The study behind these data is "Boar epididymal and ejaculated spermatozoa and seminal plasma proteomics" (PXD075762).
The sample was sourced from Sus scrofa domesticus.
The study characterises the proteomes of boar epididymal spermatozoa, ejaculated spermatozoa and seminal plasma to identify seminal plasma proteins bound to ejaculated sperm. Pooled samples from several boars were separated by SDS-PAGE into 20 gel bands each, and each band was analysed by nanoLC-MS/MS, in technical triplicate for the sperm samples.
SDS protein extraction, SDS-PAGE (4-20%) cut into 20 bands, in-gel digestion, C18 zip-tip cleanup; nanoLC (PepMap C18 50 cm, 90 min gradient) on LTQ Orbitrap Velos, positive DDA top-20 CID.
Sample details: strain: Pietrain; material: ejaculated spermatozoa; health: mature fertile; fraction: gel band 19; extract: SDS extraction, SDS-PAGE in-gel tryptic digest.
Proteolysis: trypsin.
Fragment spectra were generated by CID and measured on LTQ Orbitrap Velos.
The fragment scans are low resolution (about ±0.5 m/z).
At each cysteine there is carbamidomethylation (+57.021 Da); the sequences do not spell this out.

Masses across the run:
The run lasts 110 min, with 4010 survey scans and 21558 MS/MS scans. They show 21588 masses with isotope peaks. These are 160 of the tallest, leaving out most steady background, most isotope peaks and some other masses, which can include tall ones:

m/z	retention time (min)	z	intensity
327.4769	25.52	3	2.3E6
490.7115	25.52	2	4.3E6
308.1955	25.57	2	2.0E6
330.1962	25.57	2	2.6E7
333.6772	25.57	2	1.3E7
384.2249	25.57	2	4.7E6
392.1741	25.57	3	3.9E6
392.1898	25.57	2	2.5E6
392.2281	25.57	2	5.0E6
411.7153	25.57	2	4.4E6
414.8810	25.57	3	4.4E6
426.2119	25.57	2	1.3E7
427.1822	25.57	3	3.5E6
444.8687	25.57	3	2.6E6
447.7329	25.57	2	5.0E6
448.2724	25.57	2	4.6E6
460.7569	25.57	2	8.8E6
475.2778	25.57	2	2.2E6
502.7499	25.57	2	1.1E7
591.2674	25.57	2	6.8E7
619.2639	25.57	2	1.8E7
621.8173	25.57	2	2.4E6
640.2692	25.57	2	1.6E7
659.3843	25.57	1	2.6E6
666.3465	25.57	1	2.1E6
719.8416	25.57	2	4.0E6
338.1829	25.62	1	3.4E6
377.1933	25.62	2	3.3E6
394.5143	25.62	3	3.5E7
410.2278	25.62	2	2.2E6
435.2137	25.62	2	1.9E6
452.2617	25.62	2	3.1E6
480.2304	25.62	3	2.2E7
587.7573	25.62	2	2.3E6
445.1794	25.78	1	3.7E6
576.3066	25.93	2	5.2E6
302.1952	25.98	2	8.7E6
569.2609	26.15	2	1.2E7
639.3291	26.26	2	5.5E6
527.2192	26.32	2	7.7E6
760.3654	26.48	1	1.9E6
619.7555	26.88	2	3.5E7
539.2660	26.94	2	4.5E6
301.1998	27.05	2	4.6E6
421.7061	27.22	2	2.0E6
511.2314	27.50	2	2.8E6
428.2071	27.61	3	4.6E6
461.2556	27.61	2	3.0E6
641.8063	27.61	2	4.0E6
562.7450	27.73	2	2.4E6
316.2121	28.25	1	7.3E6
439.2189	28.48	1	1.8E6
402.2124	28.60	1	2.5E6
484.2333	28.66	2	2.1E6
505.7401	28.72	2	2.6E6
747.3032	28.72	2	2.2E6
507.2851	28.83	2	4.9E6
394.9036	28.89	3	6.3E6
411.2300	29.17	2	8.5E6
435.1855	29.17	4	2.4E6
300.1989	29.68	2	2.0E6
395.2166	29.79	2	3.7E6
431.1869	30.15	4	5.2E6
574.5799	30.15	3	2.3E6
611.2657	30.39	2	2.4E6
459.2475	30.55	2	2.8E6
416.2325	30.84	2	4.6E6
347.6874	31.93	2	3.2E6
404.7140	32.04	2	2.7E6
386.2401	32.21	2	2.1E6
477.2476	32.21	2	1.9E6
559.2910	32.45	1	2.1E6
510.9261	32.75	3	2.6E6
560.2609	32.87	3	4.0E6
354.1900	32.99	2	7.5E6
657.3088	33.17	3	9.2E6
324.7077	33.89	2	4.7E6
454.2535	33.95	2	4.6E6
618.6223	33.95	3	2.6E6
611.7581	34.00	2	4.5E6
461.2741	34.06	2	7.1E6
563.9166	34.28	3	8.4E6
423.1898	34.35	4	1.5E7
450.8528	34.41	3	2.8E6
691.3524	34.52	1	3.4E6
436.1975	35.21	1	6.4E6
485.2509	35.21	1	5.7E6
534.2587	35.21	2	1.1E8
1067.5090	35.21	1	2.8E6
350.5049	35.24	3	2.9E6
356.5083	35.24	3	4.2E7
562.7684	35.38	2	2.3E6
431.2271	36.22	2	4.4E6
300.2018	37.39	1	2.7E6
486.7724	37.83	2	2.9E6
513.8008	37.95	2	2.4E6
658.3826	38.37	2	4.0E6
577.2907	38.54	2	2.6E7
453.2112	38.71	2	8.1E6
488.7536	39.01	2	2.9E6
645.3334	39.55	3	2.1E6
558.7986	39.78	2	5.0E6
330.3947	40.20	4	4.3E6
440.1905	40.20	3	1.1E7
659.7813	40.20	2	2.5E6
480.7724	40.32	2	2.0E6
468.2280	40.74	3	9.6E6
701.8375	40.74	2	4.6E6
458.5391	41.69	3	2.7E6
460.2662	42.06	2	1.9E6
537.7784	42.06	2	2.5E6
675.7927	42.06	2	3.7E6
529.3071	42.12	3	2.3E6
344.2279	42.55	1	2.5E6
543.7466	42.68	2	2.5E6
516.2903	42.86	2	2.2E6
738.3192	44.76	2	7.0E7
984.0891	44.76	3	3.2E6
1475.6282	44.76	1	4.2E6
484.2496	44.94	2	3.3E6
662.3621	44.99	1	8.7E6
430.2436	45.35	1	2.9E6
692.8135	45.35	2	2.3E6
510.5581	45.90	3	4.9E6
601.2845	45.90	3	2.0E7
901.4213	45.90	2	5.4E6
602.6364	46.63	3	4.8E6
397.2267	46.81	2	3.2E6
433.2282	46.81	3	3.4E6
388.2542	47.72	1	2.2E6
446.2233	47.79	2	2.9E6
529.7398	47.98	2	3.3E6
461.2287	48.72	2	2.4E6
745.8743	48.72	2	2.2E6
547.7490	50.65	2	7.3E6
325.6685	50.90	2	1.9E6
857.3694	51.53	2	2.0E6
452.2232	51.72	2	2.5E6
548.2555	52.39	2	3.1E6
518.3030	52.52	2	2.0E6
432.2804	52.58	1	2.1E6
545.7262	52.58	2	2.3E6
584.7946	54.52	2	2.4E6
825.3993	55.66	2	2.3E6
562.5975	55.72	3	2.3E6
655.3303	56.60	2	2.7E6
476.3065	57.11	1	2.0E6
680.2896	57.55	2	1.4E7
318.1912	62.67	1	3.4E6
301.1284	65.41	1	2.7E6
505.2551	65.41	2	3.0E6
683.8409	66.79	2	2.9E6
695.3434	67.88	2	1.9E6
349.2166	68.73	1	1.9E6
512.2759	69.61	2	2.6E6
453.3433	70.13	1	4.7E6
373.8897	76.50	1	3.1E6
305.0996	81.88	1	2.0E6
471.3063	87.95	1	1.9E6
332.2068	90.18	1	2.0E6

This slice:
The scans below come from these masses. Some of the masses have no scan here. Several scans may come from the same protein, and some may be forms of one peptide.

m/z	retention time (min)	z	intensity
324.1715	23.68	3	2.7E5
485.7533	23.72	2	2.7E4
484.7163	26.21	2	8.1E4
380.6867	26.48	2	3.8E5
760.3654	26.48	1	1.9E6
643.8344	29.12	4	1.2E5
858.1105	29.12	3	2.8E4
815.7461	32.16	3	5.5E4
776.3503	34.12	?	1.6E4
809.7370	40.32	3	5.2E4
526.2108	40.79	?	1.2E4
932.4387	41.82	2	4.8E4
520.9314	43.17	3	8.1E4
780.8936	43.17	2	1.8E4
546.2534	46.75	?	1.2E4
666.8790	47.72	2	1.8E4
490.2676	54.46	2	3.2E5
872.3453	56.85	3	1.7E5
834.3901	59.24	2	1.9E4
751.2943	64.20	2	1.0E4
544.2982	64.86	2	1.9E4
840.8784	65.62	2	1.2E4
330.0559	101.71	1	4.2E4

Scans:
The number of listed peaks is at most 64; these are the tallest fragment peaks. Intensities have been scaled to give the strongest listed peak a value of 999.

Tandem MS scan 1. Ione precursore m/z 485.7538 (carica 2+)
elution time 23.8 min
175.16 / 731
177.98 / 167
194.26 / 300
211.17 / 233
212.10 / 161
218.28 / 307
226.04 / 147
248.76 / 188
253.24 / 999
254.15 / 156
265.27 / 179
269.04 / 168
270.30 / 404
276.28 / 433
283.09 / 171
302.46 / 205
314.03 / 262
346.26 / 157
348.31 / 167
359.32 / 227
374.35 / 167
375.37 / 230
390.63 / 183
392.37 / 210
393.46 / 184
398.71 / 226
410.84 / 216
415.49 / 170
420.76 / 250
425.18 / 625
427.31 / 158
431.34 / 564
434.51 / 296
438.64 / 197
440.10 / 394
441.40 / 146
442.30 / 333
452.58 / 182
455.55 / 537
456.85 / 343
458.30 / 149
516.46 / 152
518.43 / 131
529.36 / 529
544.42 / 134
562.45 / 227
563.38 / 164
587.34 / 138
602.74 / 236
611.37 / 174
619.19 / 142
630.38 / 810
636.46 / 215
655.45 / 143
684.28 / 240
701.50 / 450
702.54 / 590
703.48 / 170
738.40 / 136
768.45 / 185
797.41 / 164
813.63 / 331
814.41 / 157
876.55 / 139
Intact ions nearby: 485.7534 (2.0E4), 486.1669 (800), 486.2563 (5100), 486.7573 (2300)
Annotated peaks: 175.16 y1 +R; 392.37 y3 +GC; 529.36 y4 +H; 265.27 y4++; 630.38 y5 +T; 701.50 y6 +A; 270.30 b2 +LR; 442.30 b4 +AT; 636.46 b6 +HG; 253.24 b2-NH3; 562.45 b5-NH3
Match: LRATHGCR
Confidence in the match: secure, 98%
Not ruled out: n/a

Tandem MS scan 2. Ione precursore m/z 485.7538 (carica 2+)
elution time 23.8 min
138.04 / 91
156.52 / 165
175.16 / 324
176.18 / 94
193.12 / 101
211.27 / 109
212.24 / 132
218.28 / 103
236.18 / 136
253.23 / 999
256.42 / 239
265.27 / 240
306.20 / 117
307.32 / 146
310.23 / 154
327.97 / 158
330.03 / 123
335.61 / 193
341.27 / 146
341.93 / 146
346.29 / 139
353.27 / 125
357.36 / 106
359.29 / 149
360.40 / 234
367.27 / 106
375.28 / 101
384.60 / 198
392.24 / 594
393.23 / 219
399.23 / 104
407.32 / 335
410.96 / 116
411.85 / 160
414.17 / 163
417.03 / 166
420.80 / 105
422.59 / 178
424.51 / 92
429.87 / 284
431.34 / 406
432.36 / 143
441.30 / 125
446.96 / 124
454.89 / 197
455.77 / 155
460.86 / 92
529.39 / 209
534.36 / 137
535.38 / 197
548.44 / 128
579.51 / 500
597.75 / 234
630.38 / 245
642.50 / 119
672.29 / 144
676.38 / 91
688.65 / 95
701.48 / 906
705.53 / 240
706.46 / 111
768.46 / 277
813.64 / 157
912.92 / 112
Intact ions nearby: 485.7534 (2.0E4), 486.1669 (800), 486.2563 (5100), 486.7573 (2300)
The same precursor as scan 1 and at about the same time. Shared peaks include that scan's y1, y3, y4, y4++, y5 and y6.
Annotated peaks: 175.16 y1 +R; 392.24 y3 +GC; 529.39 y4 +H; 265.27 y4++; 630.38 y5 +T; 701.48 y6 +A; 341.27 b3 +LRA; 579.51 b5 +TH; 375.28 y3-NH3; 253.23 b2-NH3; 393.23 y3 isotope
Match: LRATHGCR
Confidence in the match: secure, 98%
Not ruled out: n/a

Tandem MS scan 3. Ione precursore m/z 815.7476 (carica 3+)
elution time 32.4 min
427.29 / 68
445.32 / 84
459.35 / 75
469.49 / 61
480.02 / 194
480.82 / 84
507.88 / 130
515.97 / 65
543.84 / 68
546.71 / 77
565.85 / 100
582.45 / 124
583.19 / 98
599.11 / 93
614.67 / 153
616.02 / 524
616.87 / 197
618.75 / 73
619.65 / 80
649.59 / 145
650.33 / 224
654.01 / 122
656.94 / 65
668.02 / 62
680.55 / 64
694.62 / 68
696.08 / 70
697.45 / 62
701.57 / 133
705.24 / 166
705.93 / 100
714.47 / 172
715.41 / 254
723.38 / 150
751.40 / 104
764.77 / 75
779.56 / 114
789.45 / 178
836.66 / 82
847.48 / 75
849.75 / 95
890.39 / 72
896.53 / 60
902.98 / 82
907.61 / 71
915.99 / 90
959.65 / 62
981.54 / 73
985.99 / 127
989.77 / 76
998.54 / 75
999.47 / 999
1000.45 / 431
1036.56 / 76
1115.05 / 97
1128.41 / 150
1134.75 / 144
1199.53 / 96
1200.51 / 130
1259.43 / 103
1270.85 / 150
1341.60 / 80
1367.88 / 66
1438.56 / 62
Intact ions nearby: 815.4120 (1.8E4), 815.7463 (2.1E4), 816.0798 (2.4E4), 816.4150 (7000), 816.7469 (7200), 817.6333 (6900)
Annotated peaks: 999.47 y8; 1128.41 y9 +E; 1199.53 y10 +A; 1341.60 y12 +AA; 1115.05 y21++; 723.38 b15++; 902.98 b18++ +PFD; 981.54 y8-H2O; 847.48 b8-NH3; 714.47 b15-H2O++; 1000.45 y8 isotope
Match: QSPPKKPTPAAAAAEPFDNSTYR selected as M+1
Confidence in the match: probable, 90%
Not ruled out: n/a

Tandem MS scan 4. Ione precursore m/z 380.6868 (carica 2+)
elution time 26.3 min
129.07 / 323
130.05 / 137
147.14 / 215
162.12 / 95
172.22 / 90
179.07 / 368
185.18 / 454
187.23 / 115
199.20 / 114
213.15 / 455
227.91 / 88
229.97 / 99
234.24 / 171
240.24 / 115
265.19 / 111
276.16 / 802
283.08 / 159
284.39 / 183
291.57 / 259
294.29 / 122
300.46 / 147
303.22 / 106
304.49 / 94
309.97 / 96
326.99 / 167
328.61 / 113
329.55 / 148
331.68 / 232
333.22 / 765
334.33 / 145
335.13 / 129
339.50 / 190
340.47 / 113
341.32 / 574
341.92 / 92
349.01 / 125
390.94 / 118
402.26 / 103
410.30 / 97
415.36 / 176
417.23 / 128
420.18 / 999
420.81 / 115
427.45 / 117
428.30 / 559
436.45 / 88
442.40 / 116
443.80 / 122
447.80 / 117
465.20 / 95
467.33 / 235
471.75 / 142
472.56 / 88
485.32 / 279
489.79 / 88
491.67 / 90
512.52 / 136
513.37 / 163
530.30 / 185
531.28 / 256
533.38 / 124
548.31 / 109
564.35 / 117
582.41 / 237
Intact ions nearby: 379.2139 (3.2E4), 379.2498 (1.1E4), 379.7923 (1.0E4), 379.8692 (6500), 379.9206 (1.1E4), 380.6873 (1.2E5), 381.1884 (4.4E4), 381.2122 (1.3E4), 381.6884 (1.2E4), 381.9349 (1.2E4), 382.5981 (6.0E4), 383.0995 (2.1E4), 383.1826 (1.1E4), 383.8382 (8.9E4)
Annotated peaks: 179.07 y1 +C; 276.16 y2 +P; 333.22 y3 +G; 420.18 y4 +S; 548.31 y5 +Q; 213.15 b2 +VI; 341.32 b3 +Q; 428.30 b4 +S; 485.32 b5 +G; 582.41 b6 +P; 410.30 b4-H2O; 467.33 b5-H2O; 564.35 b6-H2O; 185.18 a2
Match: VIQSGPC
Confidence in the match: secure, 98%
Not ruled out: n/a

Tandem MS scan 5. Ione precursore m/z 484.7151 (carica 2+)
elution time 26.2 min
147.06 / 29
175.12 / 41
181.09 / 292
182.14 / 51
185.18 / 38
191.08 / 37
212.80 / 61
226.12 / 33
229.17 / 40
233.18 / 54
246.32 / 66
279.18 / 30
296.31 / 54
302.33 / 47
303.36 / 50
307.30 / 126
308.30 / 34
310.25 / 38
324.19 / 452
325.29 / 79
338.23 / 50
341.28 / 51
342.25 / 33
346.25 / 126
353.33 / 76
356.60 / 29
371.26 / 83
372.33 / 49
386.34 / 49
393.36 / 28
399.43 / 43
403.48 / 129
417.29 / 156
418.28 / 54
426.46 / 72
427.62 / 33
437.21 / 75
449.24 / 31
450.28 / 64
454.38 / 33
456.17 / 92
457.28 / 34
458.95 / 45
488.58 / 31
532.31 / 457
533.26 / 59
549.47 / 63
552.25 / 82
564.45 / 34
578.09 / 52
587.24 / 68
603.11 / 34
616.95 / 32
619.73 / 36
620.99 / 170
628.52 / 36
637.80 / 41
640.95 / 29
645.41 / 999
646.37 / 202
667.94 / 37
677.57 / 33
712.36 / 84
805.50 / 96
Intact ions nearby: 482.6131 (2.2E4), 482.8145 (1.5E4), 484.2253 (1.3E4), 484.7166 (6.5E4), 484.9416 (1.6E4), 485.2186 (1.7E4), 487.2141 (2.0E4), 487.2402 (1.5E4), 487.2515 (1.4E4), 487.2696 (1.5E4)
Annotated peaks: 175.12 y1 +R; 246.32 y2 +A; 303.36 y3 +G; 417.29 y4 +N; 532.31 y5 +D; 645.41 y6 +L; 805.50 y7 +C; 403.48 y7++; 324.19 b2 +YC; 437.21 b3 +L; 552.25 b4 +D; 229.17 y2-NH3; 418.28 y4 isotope; 533.26 y5 isotope; 646.37 y6 isotope
Match: YCLDNGAR
Confidence in the match: secure, 99%
Not ruled out: n/a

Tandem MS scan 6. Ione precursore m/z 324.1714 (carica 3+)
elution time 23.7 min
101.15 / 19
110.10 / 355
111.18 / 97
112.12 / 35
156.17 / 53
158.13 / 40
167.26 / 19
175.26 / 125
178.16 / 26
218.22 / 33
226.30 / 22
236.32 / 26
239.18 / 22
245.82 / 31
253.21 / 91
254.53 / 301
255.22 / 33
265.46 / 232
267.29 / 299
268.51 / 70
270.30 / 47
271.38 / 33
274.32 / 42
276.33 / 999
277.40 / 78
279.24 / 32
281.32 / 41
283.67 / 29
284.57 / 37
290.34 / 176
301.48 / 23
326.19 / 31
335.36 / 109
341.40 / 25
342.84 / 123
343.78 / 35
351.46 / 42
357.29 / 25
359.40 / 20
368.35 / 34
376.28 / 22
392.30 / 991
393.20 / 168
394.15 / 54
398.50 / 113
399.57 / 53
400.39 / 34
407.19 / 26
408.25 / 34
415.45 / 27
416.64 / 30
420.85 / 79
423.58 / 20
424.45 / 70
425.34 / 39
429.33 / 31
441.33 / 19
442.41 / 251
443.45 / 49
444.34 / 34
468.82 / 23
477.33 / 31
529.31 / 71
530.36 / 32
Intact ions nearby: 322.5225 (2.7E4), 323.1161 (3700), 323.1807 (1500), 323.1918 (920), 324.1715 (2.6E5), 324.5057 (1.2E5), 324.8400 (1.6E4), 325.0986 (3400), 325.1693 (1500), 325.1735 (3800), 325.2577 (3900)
The same neutral mass as scan 1, in a different charge state and at about the same time. The peaks in common include scan 1's b2, b4, y1, y3, y4 and y4++.
Annotated peaks: 175.26 y1 +R; 335.36 y2 +C; 392.30 y3 +G; 529.31 y4 +H; 265.46 y4++; 270.30 b2 +LR; 341.40 b3 +A; 442.41 b4 +T; 290.34 b5++ +H; 253.21 b2-NH3; 110.10 imm. H; 393.20 y3 isotope; 443.45 b4 isotope; 530.36 y4 isotope
Match: LRATHGCR
Confidence in the match: secure, 99%
Not ruled out: n/a

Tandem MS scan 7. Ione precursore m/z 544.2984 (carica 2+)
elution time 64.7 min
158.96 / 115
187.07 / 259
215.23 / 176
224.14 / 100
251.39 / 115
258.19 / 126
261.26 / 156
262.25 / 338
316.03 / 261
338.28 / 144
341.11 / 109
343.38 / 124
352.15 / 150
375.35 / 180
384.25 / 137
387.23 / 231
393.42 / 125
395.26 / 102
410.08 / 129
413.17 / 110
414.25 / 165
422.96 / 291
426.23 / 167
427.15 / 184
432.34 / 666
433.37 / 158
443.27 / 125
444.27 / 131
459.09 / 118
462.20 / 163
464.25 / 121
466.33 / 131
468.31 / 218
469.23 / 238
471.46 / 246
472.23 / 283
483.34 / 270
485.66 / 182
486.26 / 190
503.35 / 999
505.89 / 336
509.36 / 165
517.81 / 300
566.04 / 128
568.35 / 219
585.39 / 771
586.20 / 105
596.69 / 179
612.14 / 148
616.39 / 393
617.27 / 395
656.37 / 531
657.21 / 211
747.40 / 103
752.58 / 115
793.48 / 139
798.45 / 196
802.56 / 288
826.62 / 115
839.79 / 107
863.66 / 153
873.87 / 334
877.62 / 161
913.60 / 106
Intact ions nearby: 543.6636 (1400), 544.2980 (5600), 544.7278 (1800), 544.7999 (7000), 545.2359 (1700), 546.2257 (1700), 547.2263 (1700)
Annotated peaks: 262.25 y2 +SR; 375.35 y3 +I; 432.34 y4 +G; 503.35 y5 +A; 616.39 y6 +I; 802.56 y7 +W; 215.23 b2 +DV; 472.23 b4 +AW; 585.39 b5 +I; 656.37 b6 +A; 913.60 b9 +GIS; 258.19 a3; 444.27 a4; 433.37 y4 isotope; 586.20 b5 isotope; 657.21 b6 isotope
Match: DVAWIAGISR
Confidence in the match: secure, 99%
Not ruled out: n/a

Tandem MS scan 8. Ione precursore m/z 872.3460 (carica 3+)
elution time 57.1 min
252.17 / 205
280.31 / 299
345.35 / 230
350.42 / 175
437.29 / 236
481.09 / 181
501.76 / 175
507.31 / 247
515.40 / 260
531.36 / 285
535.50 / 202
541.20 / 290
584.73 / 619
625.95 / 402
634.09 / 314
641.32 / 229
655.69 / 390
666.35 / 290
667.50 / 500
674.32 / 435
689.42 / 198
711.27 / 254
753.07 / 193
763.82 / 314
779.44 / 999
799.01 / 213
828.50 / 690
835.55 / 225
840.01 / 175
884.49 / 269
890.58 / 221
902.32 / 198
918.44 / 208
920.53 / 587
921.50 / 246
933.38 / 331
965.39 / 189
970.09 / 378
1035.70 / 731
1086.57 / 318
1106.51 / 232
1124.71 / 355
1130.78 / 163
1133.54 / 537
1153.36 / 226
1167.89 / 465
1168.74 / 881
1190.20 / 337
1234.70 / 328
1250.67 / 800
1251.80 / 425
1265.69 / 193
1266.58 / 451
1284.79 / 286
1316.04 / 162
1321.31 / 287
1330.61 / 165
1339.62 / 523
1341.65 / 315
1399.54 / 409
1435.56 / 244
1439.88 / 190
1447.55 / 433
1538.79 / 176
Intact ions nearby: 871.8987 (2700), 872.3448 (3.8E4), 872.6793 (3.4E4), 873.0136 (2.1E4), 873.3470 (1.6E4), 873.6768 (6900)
Annotated peaks: 828.50 y6; 1168.74 y9 +PNE; 666.35 y10++ +Y; 1035.70 y17++; 1133.54 y19++ +PV; 1250.67 y21++ +FS; 350.42 b3 +DFS; 965.39 b9; 1284.79 b12 +M[Oxidation]AT; 1447.55 b13 +Y; 437.29 y3-NH3; 634.09 b12-H2O++
Match: DFSPVCGSDM[Oxidation]ATYPNECTLCM[Oxidation]K
Confidence in the match: outside chance, 35%
Not ruled out: n/a

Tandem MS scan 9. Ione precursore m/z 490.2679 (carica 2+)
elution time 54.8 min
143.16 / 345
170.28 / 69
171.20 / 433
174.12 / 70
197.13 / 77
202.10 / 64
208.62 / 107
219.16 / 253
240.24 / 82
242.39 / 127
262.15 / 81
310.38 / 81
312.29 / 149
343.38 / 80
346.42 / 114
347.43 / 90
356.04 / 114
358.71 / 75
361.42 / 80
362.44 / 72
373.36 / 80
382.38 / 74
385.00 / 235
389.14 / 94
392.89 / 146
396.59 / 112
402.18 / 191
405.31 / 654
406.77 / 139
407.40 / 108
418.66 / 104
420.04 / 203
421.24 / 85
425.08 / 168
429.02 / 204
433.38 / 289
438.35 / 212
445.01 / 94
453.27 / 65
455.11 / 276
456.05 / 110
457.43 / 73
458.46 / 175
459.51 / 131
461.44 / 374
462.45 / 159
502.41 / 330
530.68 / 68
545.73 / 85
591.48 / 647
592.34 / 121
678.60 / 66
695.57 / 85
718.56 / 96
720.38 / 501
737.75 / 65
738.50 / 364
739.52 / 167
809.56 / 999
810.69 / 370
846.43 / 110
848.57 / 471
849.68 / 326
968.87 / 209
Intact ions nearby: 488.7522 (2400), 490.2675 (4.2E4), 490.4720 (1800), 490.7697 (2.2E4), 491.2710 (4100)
Annotated peaks: 591.48 y4; 738.50 y5 +M[Oxidation]; 809.56 y6 +A; 405.31 y6++; 455.11 y7++ +V; 171.20 b2 +AV; 502.41 b5 +AM[Oxidation]L; 720.38 b6 +W[Dioxidation]; 848.57 b7 +K; 143.16 a2; 242.39 b3 or y2-H2O; 592.34 y4 isotope; 739.52 y5 isotope; 810.69 y6 isotope; 849.68 b7 isotope
Match: AVAM[Oxidation]LW[Dioxidation]KL
Confidence in the match: probable, 90%
Not ruled out: n/a

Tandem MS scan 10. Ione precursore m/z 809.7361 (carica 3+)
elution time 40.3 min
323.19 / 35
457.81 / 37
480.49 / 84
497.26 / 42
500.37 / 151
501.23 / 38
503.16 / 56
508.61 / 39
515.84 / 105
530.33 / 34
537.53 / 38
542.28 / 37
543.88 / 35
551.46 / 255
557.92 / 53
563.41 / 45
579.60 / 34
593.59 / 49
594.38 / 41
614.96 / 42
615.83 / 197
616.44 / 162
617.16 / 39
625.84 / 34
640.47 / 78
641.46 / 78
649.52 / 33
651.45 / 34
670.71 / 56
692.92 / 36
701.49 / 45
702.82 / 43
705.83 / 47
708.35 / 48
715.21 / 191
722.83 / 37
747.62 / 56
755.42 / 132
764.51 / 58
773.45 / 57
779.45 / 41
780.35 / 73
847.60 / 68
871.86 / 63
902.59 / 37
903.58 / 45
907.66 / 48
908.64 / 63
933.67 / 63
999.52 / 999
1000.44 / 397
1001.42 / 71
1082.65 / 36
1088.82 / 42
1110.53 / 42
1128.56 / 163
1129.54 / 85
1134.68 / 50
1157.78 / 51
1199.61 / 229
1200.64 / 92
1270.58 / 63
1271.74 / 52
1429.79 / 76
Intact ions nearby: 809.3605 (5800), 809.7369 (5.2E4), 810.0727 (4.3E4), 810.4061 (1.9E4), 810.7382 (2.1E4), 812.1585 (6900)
Annotated peaks: 640.47 y5; 755.42 y6 +D; 902.59 y7 +F; 999.52 y8 +P; 500.37 y8++; 1128.56 y9 +E; 1199.61 y10 +A; 1270.58 y11 +A; 649.52 b6; 847.60 b8 +PT; 543.88 b11++ +PAA; 1157.78 b12 +A; 579.60 b12++; 614.96 b13++ +A; 715.21 b15++ +AE; 1110.53 y9-H2O; 1000.44 y8 isotope; 1129.54 y9 isotope; 1200.64 y10 isotope; 1271.74 y11 isotope
Match: [Gln->pyro-Glu]-QSPPKKPTPAAAAAEPFDNSTYR
Confidence in the match: secure, 99%
Not ruled out: n/a

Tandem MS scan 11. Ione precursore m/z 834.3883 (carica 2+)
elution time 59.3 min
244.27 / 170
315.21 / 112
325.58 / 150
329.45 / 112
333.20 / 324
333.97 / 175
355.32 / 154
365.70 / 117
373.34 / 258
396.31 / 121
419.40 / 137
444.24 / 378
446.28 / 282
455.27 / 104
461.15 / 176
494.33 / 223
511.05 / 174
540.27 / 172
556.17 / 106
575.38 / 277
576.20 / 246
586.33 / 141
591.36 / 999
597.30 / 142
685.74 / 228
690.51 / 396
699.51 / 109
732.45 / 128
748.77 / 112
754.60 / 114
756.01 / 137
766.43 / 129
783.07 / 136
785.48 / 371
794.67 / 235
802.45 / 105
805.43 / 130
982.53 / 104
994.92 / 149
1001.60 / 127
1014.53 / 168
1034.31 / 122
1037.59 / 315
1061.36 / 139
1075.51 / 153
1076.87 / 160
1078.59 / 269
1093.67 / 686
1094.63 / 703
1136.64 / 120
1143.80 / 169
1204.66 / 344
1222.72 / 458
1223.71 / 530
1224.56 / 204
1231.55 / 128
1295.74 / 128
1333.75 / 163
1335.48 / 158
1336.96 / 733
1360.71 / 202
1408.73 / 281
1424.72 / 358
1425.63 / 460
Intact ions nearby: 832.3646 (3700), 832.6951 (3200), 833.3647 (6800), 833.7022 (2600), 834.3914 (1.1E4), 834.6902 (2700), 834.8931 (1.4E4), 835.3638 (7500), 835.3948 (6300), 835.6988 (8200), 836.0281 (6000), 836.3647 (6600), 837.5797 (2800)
Annotated peaks: 244.27 y2 +PK; 373.34 y3 +E; 444.24 y4 +A; 591.36 y5 +F; 690.51 y6 +V; 1093.67 y9 +GW[Dioxidation]Q; 1222.72 y10 +E; 732.45 y12++ +QL; 333.20 b3 +M[Oxidation]GQ; 446.28 b4 +L; 575.38 b5 +E; 1295.74 b11; 1424.72 b12 +E; 355.32 y3-H2O; 315.21 b3-H2O
Match: M[Oxidation]GQLEGW[Dioxidation]QVFAEPK
Confidence in the match: probable, 85%
Not ruled out: n/a

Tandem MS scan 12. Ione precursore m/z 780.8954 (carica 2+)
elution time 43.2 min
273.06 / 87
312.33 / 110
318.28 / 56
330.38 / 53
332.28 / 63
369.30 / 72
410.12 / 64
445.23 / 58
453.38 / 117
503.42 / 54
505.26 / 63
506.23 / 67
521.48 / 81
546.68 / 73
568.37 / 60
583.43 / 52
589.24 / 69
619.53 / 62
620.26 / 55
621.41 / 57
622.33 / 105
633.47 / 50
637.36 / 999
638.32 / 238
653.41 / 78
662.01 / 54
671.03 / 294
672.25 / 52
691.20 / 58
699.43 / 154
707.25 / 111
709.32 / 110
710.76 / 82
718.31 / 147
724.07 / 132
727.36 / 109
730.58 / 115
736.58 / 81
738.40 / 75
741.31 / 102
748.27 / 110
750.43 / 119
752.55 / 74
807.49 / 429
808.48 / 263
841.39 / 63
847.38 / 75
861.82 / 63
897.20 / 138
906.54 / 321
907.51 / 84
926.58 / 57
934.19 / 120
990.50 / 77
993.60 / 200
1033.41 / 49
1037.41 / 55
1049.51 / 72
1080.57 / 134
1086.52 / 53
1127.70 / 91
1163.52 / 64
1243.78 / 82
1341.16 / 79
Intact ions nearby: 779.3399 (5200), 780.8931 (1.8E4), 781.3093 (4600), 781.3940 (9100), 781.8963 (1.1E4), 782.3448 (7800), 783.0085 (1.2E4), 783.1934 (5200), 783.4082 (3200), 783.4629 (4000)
Annotated peaks: 312.33 y2 +HR; 637.36 y5 +PVE; 750.43 y6 +L; 807.49 y7 +G; 906.54 y8 +V; 993.60 y9 +S; 1080.57 y10 +S; 1243.78 y11 +Y; 622.33 y11++; 671.03 y12++ +P; 699.43 y13++ +G; 318.28 b3 +YGP; 568.37 b5 +YS; 620.26 y5-NH3; 638.32 y5 isotope; 808.48 y7 isotope; 907.51 y8 isotope
Match: YGPYSSVGLPVEHR
Confidence in the match: secure, 99%
Not ruled out: n/a

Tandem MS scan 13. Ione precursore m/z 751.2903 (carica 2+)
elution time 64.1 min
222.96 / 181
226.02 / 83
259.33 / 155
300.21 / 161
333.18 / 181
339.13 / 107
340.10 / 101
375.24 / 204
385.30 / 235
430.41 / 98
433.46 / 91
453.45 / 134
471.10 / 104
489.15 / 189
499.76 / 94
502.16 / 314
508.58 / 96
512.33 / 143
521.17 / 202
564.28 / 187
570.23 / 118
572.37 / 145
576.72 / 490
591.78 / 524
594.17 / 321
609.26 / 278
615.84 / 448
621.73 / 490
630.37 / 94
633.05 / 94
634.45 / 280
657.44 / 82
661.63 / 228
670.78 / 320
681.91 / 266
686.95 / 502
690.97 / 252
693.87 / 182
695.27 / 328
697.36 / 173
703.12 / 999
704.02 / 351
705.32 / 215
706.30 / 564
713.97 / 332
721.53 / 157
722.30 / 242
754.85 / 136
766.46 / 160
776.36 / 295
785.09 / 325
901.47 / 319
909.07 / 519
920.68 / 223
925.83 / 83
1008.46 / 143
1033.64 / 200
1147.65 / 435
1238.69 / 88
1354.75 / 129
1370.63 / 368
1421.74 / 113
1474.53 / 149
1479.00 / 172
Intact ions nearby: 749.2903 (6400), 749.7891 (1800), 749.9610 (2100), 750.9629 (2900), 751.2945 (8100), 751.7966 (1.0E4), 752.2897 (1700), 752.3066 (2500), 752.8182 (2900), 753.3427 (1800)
Annotated peaks: none made
Match: unknown

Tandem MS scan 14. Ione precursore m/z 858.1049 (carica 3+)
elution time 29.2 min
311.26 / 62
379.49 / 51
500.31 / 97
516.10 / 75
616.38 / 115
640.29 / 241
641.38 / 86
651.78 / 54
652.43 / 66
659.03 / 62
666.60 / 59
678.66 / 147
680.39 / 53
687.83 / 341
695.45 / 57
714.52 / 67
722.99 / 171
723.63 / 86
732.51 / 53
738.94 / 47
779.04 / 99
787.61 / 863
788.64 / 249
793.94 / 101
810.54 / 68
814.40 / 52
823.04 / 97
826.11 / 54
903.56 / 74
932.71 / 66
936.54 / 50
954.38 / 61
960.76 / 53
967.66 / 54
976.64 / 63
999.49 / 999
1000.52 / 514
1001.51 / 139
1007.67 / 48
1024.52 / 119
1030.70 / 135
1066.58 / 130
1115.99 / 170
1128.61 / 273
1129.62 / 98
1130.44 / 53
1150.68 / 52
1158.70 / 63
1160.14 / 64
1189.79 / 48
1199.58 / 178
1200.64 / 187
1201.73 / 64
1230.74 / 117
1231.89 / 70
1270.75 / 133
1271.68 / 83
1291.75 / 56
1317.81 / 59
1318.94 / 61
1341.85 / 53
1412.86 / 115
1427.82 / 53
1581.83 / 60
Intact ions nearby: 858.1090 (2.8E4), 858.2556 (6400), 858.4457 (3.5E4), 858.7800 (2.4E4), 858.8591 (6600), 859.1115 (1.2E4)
Relative to scan 10, this peptide measures about 145.11 Da heavier. Recurring here: that scan's y5, y8, y8++, y9, y10 and y11. Moved by the same mass, divided by the ion's charge: scan 10's b11++ to 616.38 (b12++ here), b13++ to 687.83 (b14++ here), b15++ to 787.61 (b16++ here).
Annotated peaks: 640.29 y5; 999.49 y8 +PFD; 500.31 y8++; 1128.61 y9 +E; 1199.58 y10 +A; 1270.75 y11 +A; 1341.85 y12 +A; 1412.86 y13 +A; 954.38 y18++; 1066.58 y20++ +PK; 1158.70 y22++ +SP; 666.60 b6; 616.38 b12++; 687.83 b14++ +AA; 722.99 b15++ +A; 787.61 b16++ +E; 1024.52 b20++; 678.66 b14-H2O++; 1427.82 b15-NH3; 641.38 y5 isotope; 1000.52 y8 isotope; 1129.62 y9 isotope; 1271.68 y11 isotope
Match: KQSPPKKPTPAAAAAEPFDNSTYR
Confidence in the match: probable, 90%
Not ruled out: n/a

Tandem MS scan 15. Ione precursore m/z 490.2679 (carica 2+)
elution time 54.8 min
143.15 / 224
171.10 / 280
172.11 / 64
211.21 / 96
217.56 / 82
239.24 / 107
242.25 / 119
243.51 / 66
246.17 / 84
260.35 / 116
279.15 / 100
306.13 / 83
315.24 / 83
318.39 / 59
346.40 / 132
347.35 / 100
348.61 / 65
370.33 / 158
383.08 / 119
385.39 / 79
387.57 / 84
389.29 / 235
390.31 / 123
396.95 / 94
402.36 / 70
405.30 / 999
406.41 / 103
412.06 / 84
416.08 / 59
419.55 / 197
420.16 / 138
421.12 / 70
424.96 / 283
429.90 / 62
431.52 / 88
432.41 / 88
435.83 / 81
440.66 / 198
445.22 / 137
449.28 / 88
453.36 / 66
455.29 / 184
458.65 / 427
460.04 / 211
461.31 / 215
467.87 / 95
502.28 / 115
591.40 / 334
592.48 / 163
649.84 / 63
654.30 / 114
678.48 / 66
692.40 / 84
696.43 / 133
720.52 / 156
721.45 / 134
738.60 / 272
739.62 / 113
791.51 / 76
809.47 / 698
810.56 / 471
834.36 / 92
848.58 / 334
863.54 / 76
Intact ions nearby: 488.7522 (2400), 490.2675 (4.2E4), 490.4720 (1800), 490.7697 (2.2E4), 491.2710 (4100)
The same precursor as scan 9 and at about the same time. The peaks in common include that scan's b2, b5, b6, b7, y4, y5, y6 and y6++.
Annotated peaks: 260.35 y2 +KL; 591.40 y4 +LW[Dioxidation]; 738.60 y5 +M[Oxidation]; 809.47 y6 +A; 405.30 y6++; 171.10 b2 +AV; 242.25 b3 +A; 389.29 b4 +M[Oxidation]; 502.28 b5 +L; 720.52 b6 +W[Dioxidation]; 848.58 b7 +K; 461.31 y3-NH3; 791.51 y6-H2O; 143.15 a2; 592.48 y4 isotope; 739.62 y5 isotope; 810.56 y6 isotope
Match: AVAM[Oxidation]LW[Dioxidation]KL
Confidence in the match: probable, 90%
Not ruled out: n/a

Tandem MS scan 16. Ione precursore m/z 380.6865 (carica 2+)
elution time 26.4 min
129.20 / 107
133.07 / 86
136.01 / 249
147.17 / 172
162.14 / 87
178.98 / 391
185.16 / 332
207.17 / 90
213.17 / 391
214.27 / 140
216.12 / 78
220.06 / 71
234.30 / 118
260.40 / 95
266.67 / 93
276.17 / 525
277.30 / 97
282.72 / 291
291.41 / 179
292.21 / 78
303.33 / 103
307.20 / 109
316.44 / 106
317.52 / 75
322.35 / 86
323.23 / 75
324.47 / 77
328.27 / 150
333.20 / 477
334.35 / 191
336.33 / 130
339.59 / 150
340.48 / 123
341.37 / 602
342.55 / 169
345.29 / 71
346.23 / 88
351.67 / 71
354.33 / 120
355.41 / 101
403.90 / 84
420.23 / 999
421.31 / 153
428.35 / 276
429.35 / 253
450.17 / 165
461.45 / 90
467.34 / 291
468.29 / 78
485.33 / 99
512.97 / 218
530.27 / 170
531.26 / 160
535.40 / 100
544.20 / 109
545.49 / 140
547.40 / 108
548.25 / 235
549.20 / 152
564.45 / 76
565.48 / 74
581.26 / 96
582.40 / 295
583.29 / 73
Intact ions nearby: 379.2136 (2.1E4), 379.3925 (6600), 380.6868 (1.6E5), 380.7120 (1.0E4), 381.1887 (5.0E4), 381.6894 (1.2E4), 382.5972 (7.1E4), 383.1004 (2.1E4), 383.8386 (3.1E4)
Same precursor as scan 4 and at about the same time. Shared peaks include that scan's b4, b5, b6, y1, y2, y3, y4 and y5.
Annotated peaks: 178.98 y1 +C; 276.17 y2 +P; 333.20 y3 +G; 420.23 y4 +S; 548.25 y5 +Q; 213.17 b2 +VI; 341.37 b3 +Q; 428.35 b4 +S; 485.33 b5 +G; 582.40 b6 +P; 530.27 y5-H2O; 467.34 b5-H2O; 564.45 b6-H2O; 185.16 a2; 421.31 y4 isotope; 583.29 b6 isotope
Match: VIQSGPC
Confidence in the match: probable, 95%
Not ruled out: n/a

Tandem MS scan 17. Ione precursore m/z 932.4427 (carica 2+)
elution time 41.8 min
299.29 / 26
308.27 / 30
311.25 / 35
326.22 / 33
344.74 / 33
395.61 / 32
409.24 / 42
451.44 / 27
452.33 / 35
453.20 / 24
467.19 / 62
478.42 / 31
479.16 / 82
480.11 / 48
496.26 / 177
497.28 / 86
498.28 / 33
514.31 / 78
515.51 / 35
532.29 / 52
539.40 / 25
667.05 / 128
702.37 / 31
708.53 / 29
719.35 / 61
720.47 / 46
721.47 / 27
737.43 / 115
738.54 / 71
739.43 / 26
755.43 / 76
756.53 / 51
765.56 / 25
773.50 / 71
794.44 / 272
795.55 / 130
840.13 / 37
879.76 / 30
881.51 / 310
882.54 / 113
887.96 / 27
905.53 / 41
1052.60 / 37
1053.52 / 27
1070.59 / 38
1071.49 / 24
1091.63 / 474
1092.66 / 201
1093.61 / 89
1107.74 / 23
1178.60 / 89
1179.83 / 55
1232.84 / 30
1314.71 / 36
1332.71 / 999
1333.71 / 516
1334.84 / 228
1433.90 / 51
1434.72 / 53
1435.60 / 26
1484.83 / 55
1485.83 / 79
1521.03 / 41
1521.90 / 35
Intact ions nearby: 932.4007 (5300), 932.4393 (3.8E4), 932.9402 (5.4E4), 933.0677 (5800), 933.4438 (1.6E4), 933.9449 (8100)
Annotated peaks: 467.19 y3 +YER; 794.44 y6 +PTE; 881.51 y7 +S; 1091.63 y9 +PL; 1178.60 y10 +S; 1332.71 y12 +PG; 667.05 y12++; 1433.90 y13 +T; 840.13 y16++ +SAS; 532.29 b6; 773.50 b9 +PGS; 1070.59 b12 +PLS; 1314.71 y12-H2O; 326.22 b4-H2O; 514.31 b6-H2O; 755.43 b9-H2O; 1052.60 b12-H2O; 795.55 y6 isotope; 882.54 y7 isotope; 1071.49 b12 isotope; 1092.66 y9 isotope; 1333.71 y12 isotope; 1434.72 y13 isotope
Match: ANSASTPGSPLSPTEYER
Confidence in the match: secure, 99%
Not ruled out: n/a

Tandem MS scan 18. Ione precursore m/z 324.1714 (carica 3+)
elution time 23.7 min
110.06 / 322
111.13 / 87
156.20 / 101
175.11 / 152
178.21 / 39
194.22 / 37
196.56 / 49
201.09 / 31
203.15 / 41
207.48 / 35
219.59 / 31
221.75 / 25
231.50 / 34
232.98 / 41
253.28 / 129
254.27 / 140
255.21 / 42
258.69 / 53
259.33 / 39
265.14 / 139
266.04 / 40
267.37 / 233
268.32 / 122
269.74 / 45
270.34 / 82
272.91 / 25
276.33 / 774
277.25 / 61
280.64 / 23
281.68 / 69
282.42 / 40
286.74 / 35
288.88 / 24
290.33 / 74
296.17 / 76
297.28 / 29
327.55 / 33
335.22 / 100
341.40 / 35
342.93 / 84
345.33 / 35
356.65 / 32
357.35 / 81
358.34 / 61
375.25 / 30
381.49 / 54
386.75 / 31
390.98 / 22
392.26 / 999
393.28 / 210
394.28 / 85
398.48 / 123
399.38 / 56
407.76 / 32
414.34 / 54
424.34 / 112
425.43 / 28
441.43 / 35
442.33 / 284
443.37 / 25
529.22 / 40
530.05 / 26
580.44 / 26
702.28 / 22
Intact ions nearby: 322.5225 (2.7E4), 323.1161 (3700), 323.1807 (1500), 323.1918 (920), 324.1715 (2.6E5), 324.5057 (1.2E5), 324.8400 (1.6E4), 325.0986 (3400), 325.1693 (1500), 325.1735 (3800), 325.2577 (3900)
Same precursor as scan 6 and at about the same time. Shared peaks include scan 6's b2, b4, y1, y2, y3, y4 and y4++.
Annotated peaks: 175.11 y1 +R; 335.22 y2 +C; 392.26 y3 +G; 529.22 y4 +H; 265.14 y4++; 270.34 b2 +LR; 442.33 b4 +AT; 375.25 y3-NH3; 253.28 b2-NH3; 424.34 b4-H2O; 110.06 imm. H; 393.28 y3 isotope; 425.43 b4-H2O isotope; 443.37 b4 isotope
Match: LRATHGCR
Confidence in the match: secure, 98%
Not ruled out: n/a

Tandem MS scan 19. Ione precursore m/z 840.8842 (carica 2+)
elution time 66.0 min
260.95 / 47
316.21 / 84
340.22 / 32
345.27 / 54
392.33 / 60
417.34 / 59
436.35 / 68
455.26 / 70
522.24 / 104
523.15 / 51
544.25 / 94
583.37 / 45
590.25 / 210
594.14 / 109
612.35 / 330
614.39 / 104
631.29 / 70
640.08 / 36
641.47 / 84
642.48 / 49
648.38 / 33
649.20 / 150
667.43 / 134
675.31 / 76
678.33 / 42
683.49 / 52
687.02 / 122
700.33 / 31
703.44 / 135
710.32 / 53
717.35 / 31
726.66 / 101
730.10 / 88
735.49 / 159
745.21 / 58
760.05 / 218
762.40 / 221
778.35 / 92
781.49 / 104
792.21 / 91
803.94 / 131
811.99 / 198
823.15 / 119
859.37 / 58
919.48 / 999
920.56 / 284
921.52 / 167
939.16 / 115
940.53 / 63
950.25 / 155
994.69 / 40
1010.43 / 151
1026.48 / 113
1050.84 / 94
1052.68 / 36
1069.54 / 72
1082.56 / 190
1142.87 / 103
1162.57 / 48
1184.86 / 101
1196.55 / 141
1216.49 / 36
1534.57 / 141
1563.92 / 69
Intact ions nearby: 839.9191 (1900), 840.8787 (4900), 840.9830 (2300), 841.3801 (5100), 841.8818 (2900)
Annotated peaks: none made
Match: not identified

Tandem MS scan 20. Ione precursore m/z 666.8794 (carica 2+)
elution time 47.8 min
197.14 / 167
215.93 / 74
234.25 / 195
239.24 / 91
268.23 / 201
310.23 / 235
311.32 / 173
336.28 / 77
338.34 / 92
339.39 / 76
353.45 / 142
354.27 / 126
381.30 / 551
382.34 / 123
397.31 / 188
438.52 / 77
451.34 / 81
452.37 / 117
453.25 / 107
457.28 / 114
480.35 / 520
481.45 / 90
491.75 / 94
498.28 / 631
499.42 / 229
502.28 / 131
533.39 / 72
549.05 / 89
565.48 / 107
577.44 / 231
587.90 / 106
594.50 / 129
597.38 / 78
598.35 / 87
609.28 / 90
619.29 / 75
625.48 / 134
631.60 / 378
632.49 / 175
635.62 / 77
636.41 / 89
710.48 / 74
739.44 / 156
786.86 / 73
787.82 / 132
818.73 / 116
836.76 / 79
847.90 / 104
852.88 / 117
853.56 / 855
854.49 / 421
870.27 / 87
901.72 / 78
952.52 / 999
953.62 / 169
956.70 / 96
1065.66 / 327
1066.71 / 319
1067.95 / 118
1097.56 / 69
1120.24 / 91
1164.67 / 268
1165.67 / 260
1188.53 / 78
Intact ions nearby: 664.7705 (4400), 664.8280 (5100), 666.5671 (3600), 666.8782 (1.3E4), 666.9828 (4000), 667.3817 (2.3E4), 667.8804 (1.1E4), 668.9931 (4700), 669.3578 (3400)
Annotated peaks: 234.25 y2 +SK; 397.31 y3 +Y; 498.28 y4 +T; 597.38 y5 +V; 739.44 y7 +AA; 853.56 y8 +N; 952.52 y9 +V; 1065.66 y10 +L; 533.39 y10++; 1164.67 y11 +V; 631.60 y12++ +P; 268.23 b3 +APV; 381.30 b4 +L; 480.35 b5 +V; 594.50 b6 +N; 577.44 b6-NH3; 452.37 a5; 382.34 b4 isotope; 481.45 b5 isotope; 499.42 y4 isotope; 854.49 y8 isotope; 953.62 y9 isotope
Match: APVLVNAAVTYSK
Confidence in the match: secure, 99%
Not ruled out: n/a

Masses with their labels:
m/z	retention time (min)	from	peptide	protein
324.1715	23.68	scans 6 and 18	LRATHGCR	ACRBP
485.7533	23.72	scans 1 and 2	LRATHGCR	ACRBP
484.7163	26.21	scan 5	YCLDNGAR	PGK2
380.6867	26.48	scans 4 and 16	VIQSGPC	SPINK2
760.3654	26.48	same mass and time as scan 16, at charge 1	VIQSGPC	SPINK2
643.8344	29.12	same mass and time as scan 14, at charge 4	KQSPPKKPTPAAAAAEPFDNSTYR	NADH dehydrogenase [ubiquinone] flavoprotein 3, mitochondrial (A0A480TFA5)
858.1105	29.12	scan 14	KQSPPKKPTPAAAAAEPFDNSTYR	NADH dehydrogenase [ubiquinone] flavoprotein 3, mitochondrial (A0A480TFA5)
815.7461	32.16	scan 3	QSPPKKPTPAAAAAEPFDNSTYR selected as M+1	NADH dehydrogenase [ubiquinone] flavoprotein 3, mitochondrial (A0A480TFA5)
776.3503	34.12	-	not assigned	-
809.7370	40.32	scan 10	[Gln->pyro-Glu]-QSPPKKPTPAAAAAEPFDNSTYR	NADH dehydrogenase [ubiquinone] flavoprotein 3, mitochondrial (A0A480TFA5)
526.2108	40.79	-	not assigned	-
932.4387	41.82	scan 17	ANSASTPGSPLSPTEYER	ACRBP
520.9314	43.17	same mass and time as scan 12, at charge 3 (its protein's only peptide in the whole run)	YGPYSSVGLPVEHR	C14H10orf53 (rests on one peptide)
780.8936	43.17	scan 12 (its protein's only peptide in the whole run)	YGPYSSVGLPVEHR	C14H10orf53 (rests on one peptide)
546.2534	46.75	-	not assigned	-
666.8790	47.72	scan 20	APVLVNAAVTYSK	ATP5MG
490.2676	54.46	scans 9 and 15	AVAM[Oxidation]LW[Dioxidation]KL	SDHD
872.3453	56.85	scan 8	DFSPVCGSDM[Oxidation]ATYPNECTLCM[Oxidation]K (only a guess)	SPINK2, if the peptide is right
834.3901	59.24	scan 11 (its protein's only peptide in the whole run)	M[Oxidation]GQLEGW[Dioxidation]QVFAEPK	NDUFA11 (rests on one peptide)
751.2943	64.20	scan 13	not assigned	-
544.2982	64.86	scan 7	DVAWIAGISR	BANF2
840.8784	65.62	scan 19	not assigned	-
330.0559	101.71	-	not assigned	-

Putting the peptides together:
- Scans 1, 2, 6, 17 and 18: 2 peptides of Acrosin-binding protein (ACRBP, Q29016). These scans cover residues 28-45 and 62-69 of its 539 residues.
- Scans 3, 10 and 14: 2 peptides of NADH dehydrogenase [ubiquinone] flavoprotein 3, mitochondrial (A0A480TFA5). These scans cover residues 76-99 of its 135 residues.